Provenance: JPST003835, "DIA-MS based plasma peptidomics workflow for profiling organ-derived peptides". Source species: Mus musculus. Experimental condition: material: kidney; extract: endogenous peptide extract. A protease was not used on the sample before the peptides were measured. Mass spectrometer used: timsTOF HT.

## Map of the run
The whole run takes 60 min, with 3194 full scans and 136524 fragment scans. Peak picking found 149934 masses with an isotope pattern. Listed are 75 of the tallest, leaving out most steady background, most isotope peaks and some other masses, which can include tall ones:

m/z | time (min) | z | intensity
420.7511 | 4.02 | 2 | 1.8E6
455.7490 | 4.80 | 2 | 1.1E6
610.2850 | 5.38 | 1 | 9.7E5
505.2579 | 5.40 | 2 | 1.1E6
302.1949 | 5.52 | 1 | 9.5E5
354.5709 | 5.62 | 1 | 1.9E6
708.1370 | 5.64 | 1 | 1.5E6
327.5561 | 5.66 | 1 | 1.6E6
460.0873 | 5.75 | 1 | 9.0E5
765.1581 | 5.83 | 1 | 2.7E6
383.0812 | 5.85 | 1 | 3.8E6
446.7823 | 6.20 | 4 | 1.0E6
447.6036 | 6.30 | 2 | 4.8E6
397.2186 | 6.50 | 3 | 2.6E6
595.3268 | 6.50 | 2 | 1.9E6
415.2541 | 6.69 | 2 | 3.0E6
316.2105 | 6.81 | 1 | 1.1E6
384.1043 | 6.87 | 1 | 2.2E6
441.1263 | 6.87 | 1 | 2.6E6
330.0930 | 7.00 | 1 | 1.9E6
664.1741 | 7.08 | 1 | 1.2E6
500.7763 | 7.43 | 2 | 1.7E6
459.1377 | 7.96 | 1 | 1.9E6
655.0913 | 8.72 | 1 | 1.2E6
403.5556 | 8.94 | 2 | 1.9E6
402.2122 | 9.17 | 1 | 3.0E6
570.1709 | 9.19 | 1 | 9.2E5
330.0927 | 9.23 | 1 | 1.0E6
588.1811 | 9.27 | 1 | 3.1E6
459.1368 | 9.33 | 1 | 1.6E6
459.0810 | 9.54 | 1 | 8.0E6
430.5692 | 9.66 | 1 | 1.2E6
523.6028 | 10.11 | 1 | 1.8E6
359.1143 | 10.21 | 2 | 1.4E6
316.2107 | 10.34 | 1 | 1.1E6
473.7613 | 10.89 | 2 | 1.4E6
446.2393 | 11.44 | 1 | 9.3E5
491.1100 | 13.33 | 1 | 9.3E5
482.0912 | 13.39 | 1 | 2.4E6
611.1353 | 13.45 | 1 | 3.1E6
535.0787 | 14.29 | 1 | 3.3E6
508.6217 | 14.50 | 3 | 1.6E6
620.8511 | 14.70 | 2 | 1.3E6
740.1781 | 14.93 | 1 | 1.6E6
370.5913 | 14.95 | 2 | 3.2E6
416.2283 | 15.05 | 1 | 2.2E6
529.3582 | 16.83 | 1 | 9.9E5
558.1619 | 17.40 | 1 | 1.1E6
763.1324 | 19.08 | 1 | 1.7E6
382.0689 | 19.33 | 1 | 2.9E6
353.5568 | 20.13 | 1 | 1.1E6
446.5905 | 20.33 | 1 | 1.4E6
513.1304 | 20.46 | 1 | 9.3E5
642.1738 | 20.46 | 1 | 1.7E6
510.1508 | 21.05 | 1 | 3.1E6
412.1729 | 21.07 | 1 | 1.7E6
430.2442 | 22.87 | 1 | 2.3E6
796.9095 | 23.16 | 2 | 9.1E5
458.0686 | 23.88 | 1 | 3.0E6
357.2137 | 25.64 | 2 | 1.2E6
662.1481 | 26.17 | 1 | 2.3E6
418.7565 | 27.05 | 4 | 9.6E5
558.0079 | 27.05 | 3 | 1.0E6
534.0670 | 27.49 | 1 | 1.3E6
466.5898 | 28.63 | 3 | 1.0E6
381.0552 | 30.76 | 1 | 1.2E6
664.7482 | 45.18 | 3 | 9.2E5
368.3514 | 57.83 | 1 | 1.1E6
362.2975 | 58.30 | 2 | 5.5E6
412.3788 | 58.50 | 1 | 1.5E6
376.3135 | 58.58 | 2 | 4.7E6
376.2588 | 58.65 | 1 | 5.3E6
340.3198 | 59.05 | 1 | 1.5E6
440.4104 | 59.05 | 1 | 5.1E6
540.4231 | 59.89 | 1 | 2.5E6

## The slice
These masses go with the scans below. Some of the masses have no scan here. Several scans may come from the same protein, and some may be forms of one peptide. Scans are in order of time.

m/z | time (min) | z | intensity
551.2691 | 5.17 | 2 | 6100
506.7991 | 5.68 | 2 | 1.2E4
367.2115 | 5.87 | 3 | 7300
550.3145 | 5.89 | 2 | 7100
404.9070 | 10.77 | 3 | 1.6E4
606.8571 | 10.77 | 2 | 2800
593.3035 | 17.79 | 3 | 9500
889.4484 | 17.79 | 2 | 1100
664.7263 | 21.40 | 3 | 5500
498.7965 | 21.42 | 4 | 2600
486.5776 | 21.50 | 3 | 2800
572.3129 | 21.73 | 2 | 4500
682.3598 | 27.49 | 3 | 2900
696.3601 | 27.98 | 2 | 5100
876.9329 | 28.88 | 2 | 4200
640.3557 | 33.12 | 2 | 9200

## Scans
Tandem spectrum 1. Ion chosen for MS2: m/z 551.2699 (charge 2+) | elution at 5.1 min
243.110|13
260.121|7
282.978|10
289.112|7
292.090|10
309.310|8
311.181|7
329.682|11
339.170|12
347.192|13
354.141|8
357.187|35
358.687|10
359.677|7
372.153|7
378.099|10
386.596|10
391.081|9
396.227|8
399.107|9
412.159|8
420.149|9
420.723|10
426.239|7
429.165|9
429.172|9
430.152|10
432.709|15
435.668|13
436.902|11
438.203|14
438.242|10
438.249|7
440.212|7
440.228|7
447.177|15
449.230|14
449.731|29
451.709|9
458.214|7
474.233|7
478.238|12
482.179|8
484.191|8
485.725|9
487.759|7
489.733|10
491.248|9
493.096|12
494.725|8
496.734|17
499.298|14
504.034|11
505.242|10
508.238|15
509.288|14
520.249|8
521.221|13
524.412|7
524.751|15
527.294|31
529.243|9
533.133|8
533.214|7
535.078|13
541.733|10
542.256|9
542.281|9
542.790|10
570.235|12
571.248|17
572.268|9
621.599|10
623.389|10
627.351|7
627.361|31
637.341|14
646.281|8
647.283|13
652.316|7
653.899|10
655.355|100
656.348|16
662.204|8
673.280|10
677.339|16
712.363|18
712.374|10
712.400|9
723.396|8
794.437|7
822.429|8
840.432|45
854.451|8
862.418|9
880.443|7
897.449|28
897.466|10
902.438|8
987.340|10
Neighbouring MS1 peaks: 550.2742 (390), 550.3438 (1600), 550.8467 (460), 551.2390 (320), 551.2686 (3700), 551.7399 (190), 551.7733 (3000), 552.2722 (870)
Peptide candidates:
#1 EARVAQGQGEG (very strong)
Protein: NADH dehydrogenase [ubiquinone] 1 beta subcomplex subunit 7 (Ndufb7, Q9CR61)
Marked peaks: 655.355 (b6) | 840.432 (b8) | 357.187 (b3) | 627.361 (a6) | 527.294 (b5) | 897.449 (b9) | 447.177 (y5) | 509.288 (b5-H2O) | 637.341 (b6-H2O) | 499.298 (a5) | 449.230 (b9²⁺) | 243.110 (int(GQG)) | 478.238 (y10-NH3²⁺) | 420.723 (b8²⁺) | 505.242 (b10-NH3²⁺) | 712.374 (b7) | 430.152 (y5-NH3) | 429.172 (y5-H2O) | 542.256 (prec-H2O²⁺) | 646.281 (y7) | 822.429 (b8-H2O) | 880.443 (b9-NH3) | 372.153 (y4-H2O) | 440.228 (b9-H2O²⁺) | 438.249 (b4-H2O)

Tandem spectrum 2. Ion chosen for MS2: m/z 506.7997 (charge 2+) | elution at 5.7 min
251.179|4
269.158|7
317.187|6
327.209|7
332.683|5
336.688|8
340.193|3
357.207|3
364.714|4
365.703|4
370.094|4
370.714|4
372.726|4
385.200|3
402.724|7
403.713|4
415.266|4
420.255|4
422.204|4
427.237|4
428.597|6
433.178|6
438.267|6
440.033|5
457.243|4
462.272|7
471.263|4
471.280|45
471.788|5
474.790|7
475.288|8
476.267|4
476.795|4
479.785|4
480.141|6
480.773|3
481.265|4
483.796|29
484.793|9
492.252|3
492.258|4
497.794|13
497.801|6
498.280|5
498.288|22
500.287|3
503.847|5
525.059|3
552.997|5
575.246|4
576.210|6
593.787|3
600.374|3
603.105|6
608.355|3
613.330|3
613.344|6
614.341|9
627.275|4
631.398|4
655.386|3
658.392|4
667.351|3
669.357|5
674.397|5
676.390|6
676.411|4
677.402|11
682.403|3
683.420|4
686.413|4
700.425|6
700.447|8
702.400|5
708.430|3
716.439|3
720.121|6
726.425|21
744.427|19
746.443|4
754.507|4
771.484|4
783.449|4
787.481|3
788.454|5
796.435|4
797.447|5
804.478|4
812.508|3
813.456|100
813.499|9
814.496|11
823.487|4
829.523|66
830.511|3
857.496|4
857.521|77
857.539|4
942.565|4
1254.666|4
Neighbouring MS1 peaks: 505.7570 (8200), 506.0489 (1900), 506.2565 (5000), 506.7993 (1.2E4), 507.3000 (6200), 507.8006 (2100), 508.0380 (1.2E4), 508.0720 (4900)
Peptide candidates:
#1 AKSIRSTLH (very strong)
Protein: Aspartoacylase (Aspa, Q8R3P0)
Marked peaks: 813.456 (y7) | 857.521 (b8) | 829.523 (a8) | 471.280 (y8²⁺) | 498.288 (prec-NH3²⁺) | 726.425 (y6) | 744.427 (b7) | 497.794 (prec-H2O²⁺) | 269.158 (y2) | 462.272 (y8-H2O²⁺) | 613.344 (y5) | 420.255 (b8-H2O²⁺) | 796.435 (y7-NH3) | 372.726 (b7²⁺) | 457.243 (y4) | 716.439 (a7)

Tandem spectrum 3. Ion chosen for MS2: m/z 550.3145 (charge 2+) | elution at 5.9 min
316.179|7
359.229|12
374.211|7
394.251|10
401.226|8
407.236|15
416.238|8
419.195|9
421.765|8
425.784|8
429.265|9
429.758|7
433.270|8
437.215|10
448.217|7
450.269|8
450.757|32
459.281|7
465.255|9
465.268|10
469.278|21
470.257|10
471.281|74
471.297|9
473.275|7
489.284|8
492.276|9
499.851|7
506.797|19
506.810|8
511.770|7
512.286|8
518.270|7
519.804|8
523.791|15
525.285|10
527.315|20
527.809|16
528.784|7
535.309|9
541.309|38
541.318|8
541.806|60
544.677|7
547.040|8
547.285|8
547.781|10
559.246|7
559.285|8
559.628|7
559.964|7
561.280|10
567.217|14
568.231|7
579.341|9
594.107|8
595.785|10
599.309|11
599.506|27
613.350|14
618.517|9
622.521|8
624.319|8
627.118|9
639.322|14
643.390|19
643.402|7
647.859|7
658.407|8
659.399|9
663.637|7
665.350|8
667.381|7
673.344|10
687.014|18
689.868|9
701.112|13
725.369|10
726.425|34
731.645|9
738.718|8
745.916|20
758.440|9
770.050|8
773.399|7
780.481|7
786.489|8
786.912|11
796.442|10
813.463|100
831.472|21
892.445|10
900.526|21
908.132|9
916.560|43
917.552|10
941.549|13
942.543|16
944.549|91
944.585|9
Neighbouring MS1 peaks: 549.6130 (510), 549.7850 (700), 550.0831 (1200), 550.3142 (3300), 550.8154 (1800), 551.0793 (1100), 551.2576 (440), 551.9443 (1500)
Against scan 2, the neutral mass is about 87.03 Da heavier. Recurring here: that scan's y5, y6, y7 and y8²⁺. Moved by the same mass, divided by the ion's charge: that scan's b7 to 831.472 (b8 here), b7²⁺ to 416.238 (b8²⁺ here), b8 to 944.549 (b9 here).
Peptide candidates:
#1 SAKSIRSTLH (very strong)
Protein: Aspartoacylase (Aspa, Q8R3P0)
Marked peaks: 813.463 (y7) | 944.549 (b9) | 471.281 (y8²⁺) | 541.806 (prec-NH3²⁺) | 916.560 (a9) | 541.309 (prec-H2O²⁺) | 726.425 (y6) | 831.472 (b8) | 469.278 (b5-H2O) | 643.390 (b6) | 506.797 (y9²⁺) | 407.236 (y7²⁺) | 613.350 (y5) | 941.549 (y8) | 470.257 (b5-NH3) | 796.442 (y7-NH3) | 416.238 (b8²⁺)

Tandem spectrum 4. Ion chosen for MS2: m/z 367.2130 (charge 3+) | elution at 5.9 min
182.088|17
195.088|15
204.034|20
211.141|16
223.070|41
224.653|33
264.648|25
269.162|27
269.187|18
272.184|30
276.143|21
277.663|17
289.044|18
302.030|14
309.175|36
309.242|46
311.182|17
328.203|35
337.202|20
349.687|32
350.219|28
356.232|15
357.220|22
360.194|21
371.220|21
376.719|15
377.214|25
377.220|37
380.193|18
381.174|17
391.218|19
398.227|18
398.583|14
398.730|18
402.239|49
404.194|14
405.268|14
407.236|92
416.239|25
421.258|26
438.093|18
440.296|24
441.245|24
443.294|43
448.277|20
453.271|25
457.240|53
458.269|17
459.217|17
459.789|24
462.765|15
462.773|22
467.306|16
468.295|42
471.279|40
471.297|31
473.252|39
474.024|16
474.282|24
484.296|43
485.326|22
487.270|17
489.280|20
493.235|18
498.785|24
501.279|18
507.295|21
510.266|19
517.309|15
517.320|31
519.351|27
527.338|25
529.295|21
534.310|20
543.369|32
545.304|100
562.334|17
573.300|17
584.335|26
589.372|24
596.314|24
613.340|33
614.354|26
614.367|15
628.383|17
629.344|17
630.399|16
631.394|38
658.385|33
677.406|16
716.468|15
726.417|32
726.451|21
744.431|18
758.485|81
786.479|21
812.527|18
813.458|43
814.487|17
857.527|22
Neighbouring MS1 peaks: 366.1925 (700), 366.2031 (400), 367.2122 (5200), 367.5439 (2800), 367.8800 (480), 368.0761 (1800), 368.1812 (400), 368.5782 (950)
The same neutral mass as scan 3, at another charge and at about the same time. Recurring here: that scan's b8²⁺, y5, y6, y7, y7²⁺ and y8²⁺.
Peptide candidates:
#1 SAKSIRSTLH (very strong)
Protein: Aspartoacylase (Aspa, Q8R3P0)
Marked peaks: 407.236 (y7²⁺) | 457.240 (y4) | 813.458 (y7) | 471.279 (y8²⁺) | 613.340 (y5) | 726.417 (y6) | 269.162 (y2) | 416.239 (b8²⁺) | 596.314 (y5-NH3) | 398.227 (y7-H2O²⁺) | 398.730 (y7-H2O²⁺ M+1) | 462.765 (y8-NH3²⁺)

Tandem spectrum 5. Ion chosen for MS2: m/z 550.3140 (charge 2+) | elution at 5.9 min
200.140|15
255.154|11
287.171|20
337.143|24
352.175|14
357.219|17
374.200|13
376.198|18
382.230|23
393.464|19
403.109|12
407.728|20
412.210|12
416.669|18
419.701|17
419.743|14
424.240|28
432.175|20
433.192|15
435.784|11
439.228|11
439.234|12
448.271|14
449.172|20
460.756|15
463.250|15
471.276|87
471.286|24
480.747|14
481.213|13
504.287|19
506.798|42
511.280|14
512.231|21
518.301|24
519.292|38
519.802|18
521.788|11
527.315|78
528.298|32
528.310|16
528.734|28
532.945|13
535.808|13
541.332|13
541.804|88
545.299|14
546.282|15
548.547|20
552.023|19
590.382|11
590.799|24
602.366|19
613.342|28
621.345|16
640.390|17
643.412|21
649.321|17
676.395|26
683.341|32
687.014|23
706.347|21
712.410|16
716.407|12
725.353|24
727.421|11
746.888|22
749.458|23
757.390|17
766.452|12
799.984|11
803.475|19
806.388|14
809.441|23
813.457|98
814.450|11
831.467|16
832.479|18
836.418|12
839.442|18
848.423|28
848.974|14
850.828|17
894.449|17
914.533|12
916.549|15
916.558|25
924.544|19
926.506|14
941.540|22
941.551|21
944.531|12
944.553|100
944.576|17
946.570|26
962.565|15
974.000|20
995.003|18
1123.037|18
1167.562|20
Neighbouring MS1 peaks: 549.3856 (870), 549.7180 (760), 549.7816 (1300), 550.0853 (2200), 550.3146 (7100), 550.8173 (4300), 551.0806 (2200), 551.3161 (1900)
Same precursor as scan 3 and at about the same time. The peaks in common include scan 3's b8, b9, y5, y7, y8, y8²⁺ and y9²⁺.
Peptide candidates:
#1 SAKSIRSTLH (very strong)
Protein: Aspartoacylase (Aspa, Q8R3P0)
Marked peaks: 944.553 (b9) | 813.457 (y7) | 541.804 (prec-NH3²⁺) | 471.276 (y8²⁺) | 506.798 (y9²⁺) | 613.342 (y5) | 916.558 (a9) | 941.551 (y8) | 407.728 (b8-NH3²⁺) | 287.171 (b3) | 803.475 (a8) | 831.467 (b8) | 712.410 (b7-H2O) | 374.200 (b4) | 439.228 (y4-H2O)

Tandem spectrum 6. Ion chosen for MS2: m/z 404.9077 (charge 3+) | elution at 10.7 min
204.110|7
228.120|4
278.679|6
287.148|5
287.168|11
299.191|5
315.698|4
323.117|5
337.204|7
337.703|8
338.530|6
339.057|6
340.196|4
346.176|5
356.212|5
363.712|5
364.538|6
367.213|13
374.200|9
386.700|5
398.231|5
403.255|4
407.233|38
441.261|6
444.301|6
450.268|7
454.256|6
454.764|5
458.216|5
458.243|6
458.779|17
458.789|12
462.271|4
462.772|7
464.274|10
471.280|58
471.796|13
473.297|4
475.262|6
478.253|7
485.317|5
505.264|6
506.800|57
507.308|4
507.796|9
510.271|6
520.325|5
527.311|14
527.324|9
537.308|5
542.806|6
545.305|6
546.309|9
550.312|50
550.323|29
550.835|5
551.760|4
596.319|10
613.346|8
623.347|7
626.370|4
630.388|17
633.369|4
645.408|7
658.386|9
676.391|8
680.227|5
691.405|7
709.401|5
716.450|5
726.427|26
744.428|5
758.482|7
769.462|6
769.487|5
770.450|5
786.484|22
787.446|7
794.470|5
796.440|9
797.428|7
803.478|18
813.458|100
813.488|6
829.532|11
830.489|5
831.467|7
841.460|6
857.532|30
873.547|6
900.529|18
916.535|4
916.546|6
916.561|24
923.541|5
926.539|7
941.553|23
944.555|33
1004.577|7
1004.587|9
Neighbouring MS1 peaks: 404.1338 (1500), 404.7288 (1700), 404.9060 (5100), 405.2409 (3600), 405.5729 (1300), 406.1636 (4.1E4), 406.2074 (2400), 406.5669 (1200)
Relative to scan 4, the neutral mass is about 113.08 Da heavier. Shared peaks include that scan's y5, y6, y7, y7²⁺ and y8²⁺.
Peptide candidates:
#1 LSAKSIRSTLH (very strong)
Protein: Aspartoacylase (Aspa, Q8R3P0)
Marked peaks: 813.458 (y7) | 471.280 (y8²⁺) | 506.800 (y9²⁺) | 550.312 (y10²⁺) | 407.233 (y7²⁺) | 944.555 (b9) | 726.427 (y6) | 916.561 (a9) | 941.553 (y8) | 367.213 (y10³⁺) | 596.319 (y5-NH3) | 796.440 (y7-NH3) | 613.346 (y5) | 462.772 (y8-NH3²⁺) | 926.539 (b9-H2O) | 709.401 (y6-NH3) | 398.231 (y7-H2O²⁺) | 485.317 (int(KSIR)) | 923.541 (y8-H2O) | 462.271 (y8-H2O²⁺)

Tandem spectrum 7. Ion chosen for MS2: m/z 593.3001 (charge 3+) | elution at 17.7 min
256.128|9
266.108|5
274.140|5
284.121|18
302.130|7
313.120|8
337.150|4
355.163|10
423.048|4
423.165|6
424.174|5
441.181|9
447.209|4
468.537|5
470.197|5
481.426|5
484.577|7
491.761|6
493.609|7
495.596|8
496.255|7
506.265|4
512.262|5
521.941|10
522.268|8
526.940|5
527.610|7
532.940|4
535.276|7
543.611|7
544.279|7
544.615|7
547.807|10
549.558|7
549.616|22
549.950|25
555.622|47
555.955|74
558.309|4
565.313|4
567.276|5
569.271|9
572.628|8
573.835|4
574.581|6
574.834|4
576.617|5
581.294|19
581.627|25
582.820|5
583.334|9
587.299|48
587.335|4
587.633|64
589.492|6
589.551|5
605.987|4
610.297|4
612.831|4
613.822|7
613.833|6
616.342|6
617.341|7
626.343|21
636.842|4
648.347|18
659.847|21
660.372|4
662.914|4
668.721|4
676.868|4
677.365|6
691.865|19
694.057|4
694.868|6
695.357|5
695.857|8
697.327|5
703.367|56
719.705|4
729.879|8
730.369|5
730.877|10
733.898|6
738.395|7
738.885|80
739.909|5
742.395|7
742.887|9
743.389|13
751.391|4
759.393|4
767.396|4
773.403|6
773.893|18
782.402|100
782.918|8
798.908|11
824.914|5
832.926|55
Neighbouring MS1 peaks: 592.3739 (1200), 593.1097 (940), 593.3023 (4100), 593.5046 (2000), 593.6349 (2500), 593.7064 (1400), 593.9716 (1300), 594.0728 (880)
Peptide candidates:
#1 (ac)-ATSASSHLNKGIKQMY (very strong)
Protein: Glutamine synthetase (Glul, P15105)
Marked peaks: 782.402 (y14²⁺) | 738.885 (y13²⁺) | 555.955 (y15³⁺ M+1) | 587.633 (prec-NH3³⁺) | 703.367 (y12²⁺) | 832.926 (y15²⁺) | 587.299 (prec-H2O³⁺) | 555.622 (y15³⁺) | 659.847 (y11²⁺) | 773.893 (y14-NH3²⁺) | 284.121 (b3-H2O) | 798.908 (b15²⁺) | 547.807 (y9²⁺) | 355.163 (b4-H2O) | 569.271 (y4) | 441.181 (y3) | 313.120 (y2) | 729.879 (y13-H2O²⁺) | 302.130 (b3) | 616.342 (y10²⁺) | 773.403 (y14-H2O²⁺) | 730.369 (y13-NH3²⁺) | 274.140 (a3) | 447.209 (b9-H2O²⁺)

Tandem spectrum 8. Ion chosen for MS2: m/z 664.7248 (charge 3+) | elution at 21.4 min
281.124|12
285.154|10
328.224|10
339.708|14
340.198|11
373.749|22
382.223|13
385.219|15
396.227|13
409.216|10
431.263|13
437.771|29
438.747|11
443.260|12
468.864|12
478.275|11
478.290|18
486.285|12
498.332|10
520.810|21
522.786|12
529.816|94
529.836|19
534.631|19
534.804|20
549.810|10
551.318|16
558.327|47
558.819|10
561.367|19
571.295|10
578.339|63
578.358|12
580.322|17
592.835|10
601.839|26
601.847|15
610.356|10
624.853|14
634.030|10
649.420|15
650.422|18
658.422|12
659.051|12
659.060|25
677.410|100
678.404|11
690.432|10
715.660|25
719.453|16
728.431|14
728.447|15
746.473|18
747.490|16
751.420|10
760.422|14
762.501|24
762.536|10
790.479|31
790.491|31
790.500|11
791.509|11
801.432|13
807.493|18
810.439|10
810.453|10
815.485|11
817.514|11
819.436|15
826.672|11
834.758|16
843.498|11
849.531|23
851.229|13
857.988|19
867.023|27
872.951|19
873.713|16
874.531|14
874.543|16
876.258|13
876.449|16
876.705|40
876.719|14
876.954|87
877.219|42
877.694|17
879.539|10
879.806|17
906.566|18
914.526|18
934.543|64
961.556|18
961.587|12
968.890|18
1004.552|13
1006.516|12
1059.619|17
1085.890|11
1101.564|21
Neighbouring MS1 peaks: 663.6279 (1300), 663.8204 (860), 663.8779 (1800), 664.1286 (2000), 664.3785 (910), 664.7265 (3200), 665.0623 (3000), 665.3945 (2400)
Peptide candidates:
#1 AGPRPVVLSGPSGAGKSTLLK (very strong)
Protein: Guanylate kinase (Guk1, Q64520)
Marked peaks: 677.410 (b7) | 529.816 (y11²⁺) | 934.543 (b10) | 578.339 (b6) | 558.327 (y12²⁺) | 790.491 (b8) | 437.771 (y9²⁺) | 601.839 (y13²⁺) | 762.501 (a8) | 373.749 (y7²⁺) | 520.810 (y11-H2O²⁺) | 857.988 (b19-H2O²⁺) | 561.367 (y5) | 746.473 (y7) | 961.556 (y10) | 914.526 (b20-H2O²⁺) | 874.531 (y9) | 382.223 (b4) | 801.432 (b18-H2O²⁺) | 659.051 (prec-NH3³⁺) | 817.514 (y8) | 810.453 (b18²⁺) | 592.835 (y13-H2O²⁺) | 751.420 (b17-NH3²⁺) | 328.224 (int(TLL)) | 549.810 (y12-NH3²⁺)

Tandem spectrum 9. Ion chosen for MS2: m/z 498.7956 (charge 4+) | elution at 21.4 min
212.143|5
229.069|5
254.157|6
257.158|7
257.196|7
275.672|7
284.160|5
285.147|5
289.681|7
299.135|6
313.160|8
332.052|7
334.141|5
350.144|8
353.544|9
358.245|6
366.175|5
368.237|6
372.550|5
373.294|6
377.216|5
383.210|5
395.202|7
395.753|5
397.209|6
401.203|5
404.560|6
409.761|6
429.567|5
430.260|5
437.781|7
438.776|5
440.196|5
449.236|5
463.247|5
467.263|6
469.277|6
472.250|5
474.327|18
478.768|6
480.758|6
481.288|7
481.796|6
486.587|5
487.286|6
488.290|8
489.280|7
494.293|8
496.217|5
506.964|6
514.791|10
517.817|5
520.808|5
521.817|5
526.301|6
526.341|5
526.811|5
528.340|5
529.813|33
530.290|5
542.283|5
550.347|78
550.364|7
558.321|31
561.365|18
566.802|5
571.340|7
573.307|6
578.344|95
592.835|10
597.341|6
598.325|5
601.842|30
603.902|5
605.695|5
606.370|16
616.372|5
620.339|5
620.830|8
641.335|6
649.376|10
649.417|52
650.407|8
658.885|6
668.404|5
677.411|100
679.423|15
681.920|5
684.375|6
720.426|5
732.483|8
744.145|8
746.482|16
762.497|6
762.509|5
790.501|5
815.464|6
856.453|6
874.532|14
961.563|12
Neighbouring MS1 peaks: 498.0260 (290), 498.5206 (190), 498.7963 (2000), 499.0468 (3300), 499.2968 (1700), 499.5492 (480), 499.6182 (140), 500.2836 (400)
The same neutral mass as scan 8, in a different charge state and at about the same time. Shared peaks include that scan's b8, y5, y7, y9, y10, y11²⁺, y12²⁺ and y13²⁺.
Peptide candidates:
#1 AGPRPVVLSGPSGAGKSTLLK (very strong)
Protein: Guanylate kinase (Guk1, Q64520)
Marked peaks: 677.411 (b7) | 578.344 (b6) | 550.347 (a6) | 649.417 (a7) | 529.813 (y11²⁺) | 558.321 (y12²⁺) | 601.842 (y13²⁺) | 474.327 (y4) | 561.365 (y5) | 746.482 (y7) | 874.532 (y9) | 961.563 (y10) | 649.376 (y14-H2O²⁺) | 592.835 (y13-H2O²⁺) | 353.544 (y11³⁺) | 494.293 (prec-H2O⁴⁺) | 481.288 (y10²⁺) | 299.135 (int(GPSG)) | 762.497 (a8) | 395.753 (b8²⁺) | 790.501 (b8) | 372.550 (y12³⁺) | 430.260 (b9-H2O²⁺) | 520.808 (y11-H2O²⁺)

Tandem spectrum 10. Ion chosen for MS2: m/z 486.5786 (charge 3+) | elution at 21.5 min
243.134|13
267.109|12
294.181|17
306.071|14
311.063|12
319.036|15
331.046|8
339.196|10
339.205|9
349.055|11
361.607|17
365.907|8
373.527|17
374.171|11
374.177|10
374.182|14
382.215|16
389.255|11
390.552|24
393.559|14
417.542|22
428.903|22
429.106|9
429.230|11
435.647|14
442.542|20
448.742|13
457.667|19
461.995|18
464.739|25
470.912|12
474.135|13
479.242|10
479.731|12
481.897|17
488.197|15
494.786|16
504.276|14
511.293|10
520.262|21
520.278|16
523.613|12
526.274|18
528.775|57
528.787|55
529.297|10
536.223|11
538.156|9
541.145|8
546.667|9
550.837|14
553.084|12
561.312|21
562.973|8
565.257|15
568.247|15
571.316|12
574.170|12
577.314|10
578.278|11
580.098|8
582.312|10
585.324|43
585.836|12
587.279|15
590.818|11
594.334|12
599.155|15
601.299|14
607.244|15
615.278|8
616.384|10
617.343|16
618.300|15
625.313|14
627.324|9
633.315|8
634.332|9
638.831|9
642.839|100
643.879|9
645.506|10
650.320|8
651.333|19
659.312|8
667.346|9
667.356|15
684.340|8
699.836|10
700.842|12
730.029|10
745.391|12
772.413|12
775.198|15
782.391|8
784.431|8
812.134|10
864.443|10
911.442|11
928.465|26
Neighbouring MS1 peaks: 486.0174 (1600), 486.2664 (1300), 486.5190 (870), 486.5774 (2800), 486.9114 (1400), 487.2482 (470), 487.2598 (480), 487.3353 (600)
Peptide candidates:
#1 (ac)-MDLKFNNSRKY (strong)
Protein: Adenosine 3'-phospho 5'-phosphosulfate transporter 2 (Slc35b3, Q922Q5)
Marked peaks: 642.839 (y10²⁺) | 528.787 (y8²⁺) | 585.324 (y9²⁺) | 928.465 (y7) | 464.739 (y7²⁺) | 390.552 (y9³⁺) | 520.278 (y8-NH3²⁺) | 667.356 (y5) | 911.442 (y7-NH3) | 389.255 (int(LKF)) | 374.177 (a3) | 634.332 (y10-NH3²⁺) | 638.831 (b10²⁺)

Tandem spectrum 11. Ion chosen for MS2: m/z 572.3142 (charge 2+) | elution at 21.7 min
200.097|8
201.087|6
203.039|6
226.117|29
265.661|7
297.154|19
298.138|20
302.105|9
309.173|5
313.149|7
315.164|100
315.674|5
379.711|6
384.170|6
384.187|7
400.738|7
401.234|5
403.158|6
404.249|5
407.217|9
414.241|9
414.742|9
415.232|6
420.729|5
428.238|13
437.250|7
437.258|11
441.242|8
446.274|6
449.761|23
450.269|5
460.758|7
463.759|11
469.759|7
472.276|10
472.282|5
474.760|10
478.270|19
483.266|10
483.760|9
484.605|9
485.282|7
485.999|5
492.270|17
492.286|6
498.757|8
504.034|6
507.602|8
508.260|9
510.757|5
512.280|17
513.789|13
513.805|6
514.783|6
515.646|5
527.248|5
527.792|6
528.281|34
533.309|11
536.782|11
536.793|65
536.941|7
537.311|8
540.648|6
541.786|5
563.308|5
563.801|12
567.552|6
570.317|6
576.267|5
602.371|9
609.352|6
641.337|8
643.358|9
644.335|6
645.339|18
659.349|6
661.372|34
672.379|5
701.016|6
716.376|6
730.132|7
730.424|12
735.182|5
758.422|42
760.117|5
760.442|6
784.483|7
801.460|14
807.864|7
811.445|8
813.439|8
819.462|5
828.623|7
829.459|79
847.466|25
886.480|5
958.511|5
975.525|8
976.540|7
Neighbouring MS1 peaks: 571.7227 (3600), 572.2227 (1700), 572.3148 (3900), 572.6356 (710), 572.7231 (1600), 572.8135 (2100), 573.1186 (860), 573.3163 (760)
Peptide candidates:
#1 APQSKFGLPQA (very strong)
Protein: Stromal membrane-associated protein 1 (Smap1, Q91VZ6)
Marked peaks: 315.164 (y3) | 829.459 (b8) | 536.793 (y10²⁺) | 528.281 (y10-NH3²⁺) | 847.466 (y8) | 298.138 (y3-NH3) | 297.154 (b3) | 645.339 (int(PQSKFG)) | 512.280 (b5) | 801.460 (a8) | 563.801 (prec-NH3²⁺) | 463.759 (b9²⁺) | 811.445 (b8-H2O) | 641.337 (b6-H2O) | 975.525 (y9) | 313.149 (int(PQS)) | 384.187 (b4) | 415.232 (b8²⁺) | 527.792 (b10²⁺) | 659.349 (b6) | 446.274 (int(KFGL)) | 716.376 (b7) | 201.087 (y2-NH3) | 760.442 (y7) | 958.511 (y9-NH3) | 563.308 (prec-H2O²⁺)

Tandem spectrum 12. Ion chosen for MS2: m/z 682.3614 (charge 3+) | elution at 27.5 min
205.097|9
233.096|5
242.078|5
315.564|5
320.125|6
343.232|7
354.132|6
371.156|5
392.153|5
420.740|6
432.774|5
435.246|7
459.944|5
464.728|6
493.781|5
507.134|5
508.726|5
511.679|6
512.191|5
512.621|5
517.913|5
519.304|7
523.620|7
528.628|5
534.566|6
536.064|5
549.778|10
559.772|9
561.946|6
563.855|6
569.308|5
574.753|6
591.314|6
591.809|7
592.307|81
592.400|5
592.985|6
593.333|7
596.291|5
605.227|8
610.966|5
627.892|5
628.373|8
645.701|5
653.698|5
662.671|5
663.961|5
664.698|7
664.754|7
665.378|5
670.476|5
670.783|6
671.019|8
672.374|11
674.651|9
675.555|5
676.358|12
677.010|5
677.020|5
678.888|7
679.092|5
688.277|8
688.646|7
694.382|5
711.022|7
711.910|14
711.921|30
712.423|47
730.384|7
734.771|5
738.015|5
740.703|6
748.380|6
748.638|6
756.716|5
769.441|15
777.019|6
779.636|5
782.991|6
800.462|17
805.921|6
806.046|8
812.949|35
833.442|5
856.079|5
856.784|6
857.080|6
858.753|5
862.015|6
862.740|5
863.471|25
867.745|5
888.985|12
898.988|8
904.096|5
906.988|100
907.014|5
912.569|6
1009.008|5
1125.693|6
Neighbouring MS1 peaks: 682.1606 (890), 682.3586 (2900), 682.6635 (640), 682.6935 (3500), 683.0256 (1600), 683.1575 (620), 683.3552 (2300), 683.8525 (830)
Peptide candidates:
#1 TMSTSDPAEVLIKNSQPVK (very strong)
Protein: Protein LYRIC (Mtdh, Q80WJ7)
Marked peaks: 906.988 (y17²⁺) | 712.423 (y13²⁺ M+1) | 812.949 (y15²⁺) | 711.921 (y13²⁺) | 863.471 (y16²⁺) | 800.462 (y7) | 769.441 (y14²⁺) | 676.358 (prec-H2O³⁺) | 672.374 (y6) | 205.097 (a2) | 605.227 (b6-H2O) | 343.232 (y3) | 1125.693 (y10) | 320.125 (b3) | 233.096 (b2) | 371.156 (int(SDPA))

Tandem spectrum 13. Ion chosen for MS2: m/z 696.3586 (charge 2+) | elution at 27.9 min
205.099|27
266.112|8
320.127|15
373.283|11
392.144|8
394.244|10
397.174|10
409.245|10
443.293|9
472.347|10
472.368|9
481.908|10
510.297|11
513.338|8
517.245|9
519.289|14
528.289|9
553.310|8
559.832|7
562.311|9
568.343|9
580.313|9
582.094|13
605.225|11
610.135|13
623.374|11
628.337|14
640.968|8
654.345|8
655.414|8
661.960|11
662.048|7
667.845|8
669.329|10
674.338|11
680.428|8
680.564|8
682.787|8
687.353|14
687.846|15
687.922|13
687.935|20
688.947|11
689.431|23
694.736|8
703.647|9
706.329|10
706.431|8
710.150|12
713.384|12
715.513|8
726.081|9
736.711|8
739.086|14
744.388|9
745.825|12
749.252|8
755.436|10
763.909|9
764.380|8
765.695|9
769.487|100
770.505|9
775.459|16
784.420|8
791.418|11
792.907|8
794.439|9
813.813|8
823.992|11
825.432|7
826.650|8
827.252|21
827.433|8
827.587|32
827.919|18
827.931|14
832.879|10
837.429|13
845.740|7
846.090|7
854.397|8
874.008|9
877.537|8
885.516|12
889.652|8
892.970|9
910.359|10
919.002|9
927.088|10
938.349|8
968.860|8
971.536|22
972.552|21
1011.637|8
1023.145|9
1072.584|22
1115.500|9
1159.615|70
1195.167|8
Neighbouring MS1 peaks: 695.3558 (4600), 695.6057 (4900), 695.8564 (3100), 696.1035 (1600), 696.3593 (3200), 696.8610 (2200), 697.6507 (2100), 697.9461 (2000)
Peptide candidates:
#1 TMSTSDPAEVLIK (very strong)
Protein: Protein LYRIC (Mtdh, Q80WJ7)
Marked peaks: 769.487 (y7) | 1159.615 (y11) | 205.099 (a2) | 1072.584 (y10) | 971.536 (y9) | 320.127 (b3) | 687.846 (prec-NH3²⁺) | 687.353 (prec-H2O²⁺) | 623.374 (int(PAEVLI)) | 605.225 (b6-H2O) | 373.283 (y3) | 472.347 (y4) | 580.313 (y11²⁺) | 528.289 (y10-NH3²⁺)

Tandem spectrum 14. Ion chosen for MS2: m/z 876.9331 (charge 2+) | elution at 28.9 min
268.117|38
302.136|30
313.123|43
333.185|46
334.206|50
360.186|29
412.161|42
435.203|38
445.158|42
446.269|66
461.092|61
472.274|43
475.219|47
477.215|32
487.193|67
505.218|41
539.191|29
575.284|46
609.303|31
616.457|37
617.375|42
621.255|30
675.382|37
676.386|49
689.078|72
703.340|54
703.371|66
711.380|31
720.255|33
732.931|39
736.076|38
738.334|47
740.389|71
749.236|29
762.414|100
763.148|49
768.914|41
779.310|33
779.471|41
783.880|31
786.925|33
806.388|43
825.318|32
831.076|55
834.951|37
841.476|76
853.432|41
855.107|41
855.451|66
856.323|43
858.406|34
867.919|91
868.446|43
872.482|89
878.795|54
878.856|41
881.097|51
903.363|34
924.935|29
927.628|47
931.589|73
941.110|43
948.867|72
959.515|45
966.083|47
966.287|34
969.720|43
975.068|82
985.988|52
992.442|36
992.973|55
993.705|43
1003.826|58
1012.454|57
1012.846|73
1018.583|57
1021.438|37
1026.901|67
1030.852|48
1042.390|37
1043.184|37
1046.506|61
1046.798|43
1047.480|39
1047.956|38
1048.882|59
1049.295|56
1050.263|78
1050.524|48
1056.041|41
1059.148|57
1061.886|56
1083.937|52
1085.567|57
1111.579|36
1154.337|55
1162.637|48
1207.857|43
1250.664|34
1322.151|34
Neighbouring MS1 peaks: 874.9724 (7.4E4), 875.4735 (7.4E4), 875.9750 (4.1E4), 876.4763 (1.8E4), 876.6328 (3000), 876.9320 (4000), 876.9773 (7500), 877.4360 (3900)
Peptide candidates:
#1 WSGSSSGQTLSTQLWK (strong)
Protein: Stromal membrane-associated protein 1 (Smap1, Q91VZ6)
Marked peaks: 762.414 (y6) | 867.919 (prec-H2O²⁺) | 740.389 (y14²⁺) | 487.193 (b5-H2O) | 446.269 (y3) | 703.340 (y13-NH3²⁺) | 959.515 (y8-NH3) | 675.382 (y5) | 783.880 (y15²⁺)

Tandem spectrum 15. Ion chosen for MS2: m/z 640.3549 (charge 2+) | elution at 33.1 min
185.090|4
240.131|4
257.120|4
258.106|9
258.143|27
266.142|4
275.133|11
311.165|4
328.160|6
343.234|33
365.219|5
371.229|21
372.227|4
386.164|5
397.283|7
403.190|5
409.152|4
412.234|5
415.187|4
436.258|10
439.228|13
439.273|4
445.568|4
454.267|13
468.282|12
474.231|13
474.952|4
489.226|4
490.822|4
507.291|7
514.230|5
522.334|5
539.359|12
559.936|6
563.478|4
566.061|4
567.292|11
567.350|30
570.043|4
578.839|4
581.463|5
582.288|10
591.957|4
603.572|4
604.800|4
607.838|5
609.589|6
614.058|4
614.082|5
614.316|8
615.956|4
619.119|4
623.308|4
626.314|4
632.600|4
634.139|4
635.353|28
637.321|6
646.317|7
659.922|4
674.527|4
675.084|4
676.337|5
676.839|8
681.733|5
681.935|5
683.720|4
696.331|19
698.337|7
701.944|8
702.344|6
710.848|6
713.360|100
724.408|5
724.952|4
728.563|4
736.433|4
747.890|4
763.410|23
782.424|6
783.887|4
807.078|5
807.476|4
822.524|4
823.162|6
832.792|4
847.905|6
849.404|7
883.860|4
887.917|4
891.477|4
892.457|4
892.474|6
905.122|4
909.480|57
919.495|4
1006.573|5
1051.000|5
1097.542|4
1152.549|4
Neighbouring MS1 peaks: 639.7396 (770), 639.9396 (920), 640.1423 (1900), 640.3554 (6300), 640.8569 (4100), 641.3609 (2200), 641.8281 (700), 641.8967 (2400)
Peptide candidates:
#1 SLGIPVPAAAGAQQ (very strong)
Protein: Casein kinase II subunit alpha (Csnk2a1, Q60737)
Marked peaks: 713.360 (y8) | 909.480 (y10) | 343.234 (a4) | 567.350 (b6) | 258.143 (b3) | 371.229 (b4) | 696.331 (y8-NH3) | 439.228 (int(PAAAGA)) | 474.231 (y5) | 468.282 (b5) | 275.133 (y2) | 436.258 (int(PVPAA)) | 258.106 (y2-NH3) | 507.291 (int(PVPAAA)) | 328.160 (y3-H2O) | 365.219 (int(PVPA)) | 386.164 (y4-NH3) | 403.190 (y4) | 892.457 (y10-NH3) | 240.131 (b3-H2O)

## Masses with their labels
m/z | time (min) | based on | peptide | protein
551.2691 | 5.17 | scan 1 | EARVAQGQGEG | Ndufb7
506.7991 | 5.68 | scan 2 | AKSIRSTLH | Aspa
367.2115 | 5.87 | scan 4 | SAKSIRSTLH | Aspa
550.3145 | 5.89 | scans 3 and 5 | SAKSIRSTLH | Aspa
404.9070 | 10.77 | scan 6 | LSAKSIRSTLH | Aspa
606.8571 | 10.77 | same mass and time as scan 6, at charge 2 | LSAKSIRSTLH | Aspa
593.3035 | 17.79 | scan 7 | (ac)-ATSASSHLNKGIKQMY | Glul
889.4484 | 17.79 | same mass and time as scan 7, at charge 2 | (ac)-ATSASSHLNKGIKQMY | Glul
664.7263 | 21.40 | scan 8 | AGPRPVVLSGPSGAGKSTLLK | Guk1
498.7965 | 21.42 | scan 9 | AGPRPVVLSGPSGAGKSTLLK | Guk1
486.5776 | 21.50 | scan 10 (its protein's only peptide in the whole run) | (ac)-MDLKFNNSRKY | Slc35b3 (rests on one peptide)
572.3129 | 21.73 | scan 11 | APQSKFGLPQA | Smap1
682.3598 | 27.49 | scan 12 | TMSTSDPAEVLIKNSQPVK | Mtdh
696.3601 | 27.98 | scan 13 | TMSTSDPAEVLIK | Mtdh
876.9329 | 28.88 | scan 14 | WSGSSSGQTLSTQLWK | Smap1
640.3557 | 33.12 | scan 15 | SLGIPVPAAAGAQQ | Csnk2a1

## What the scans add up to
- Scans 2, 3, 4, 5 and 6: 3 peptides of Aspartoacylase (Aspa, Q8R3P0). These scans cover residues 302-312 of its 312 residues.
- Scans 11 and 14: 2 peptides of Stromal membrane-associated protein 1 (Smap1, Q91VZ6). These scans cover residues 377-387 and 425-440 of its 440 residues.
- Scans 12 and 13: 2 peptides of Protein LYRIC (Mtdh, Q80WJ7). These scans cover residues 489-507 of its 579 residues.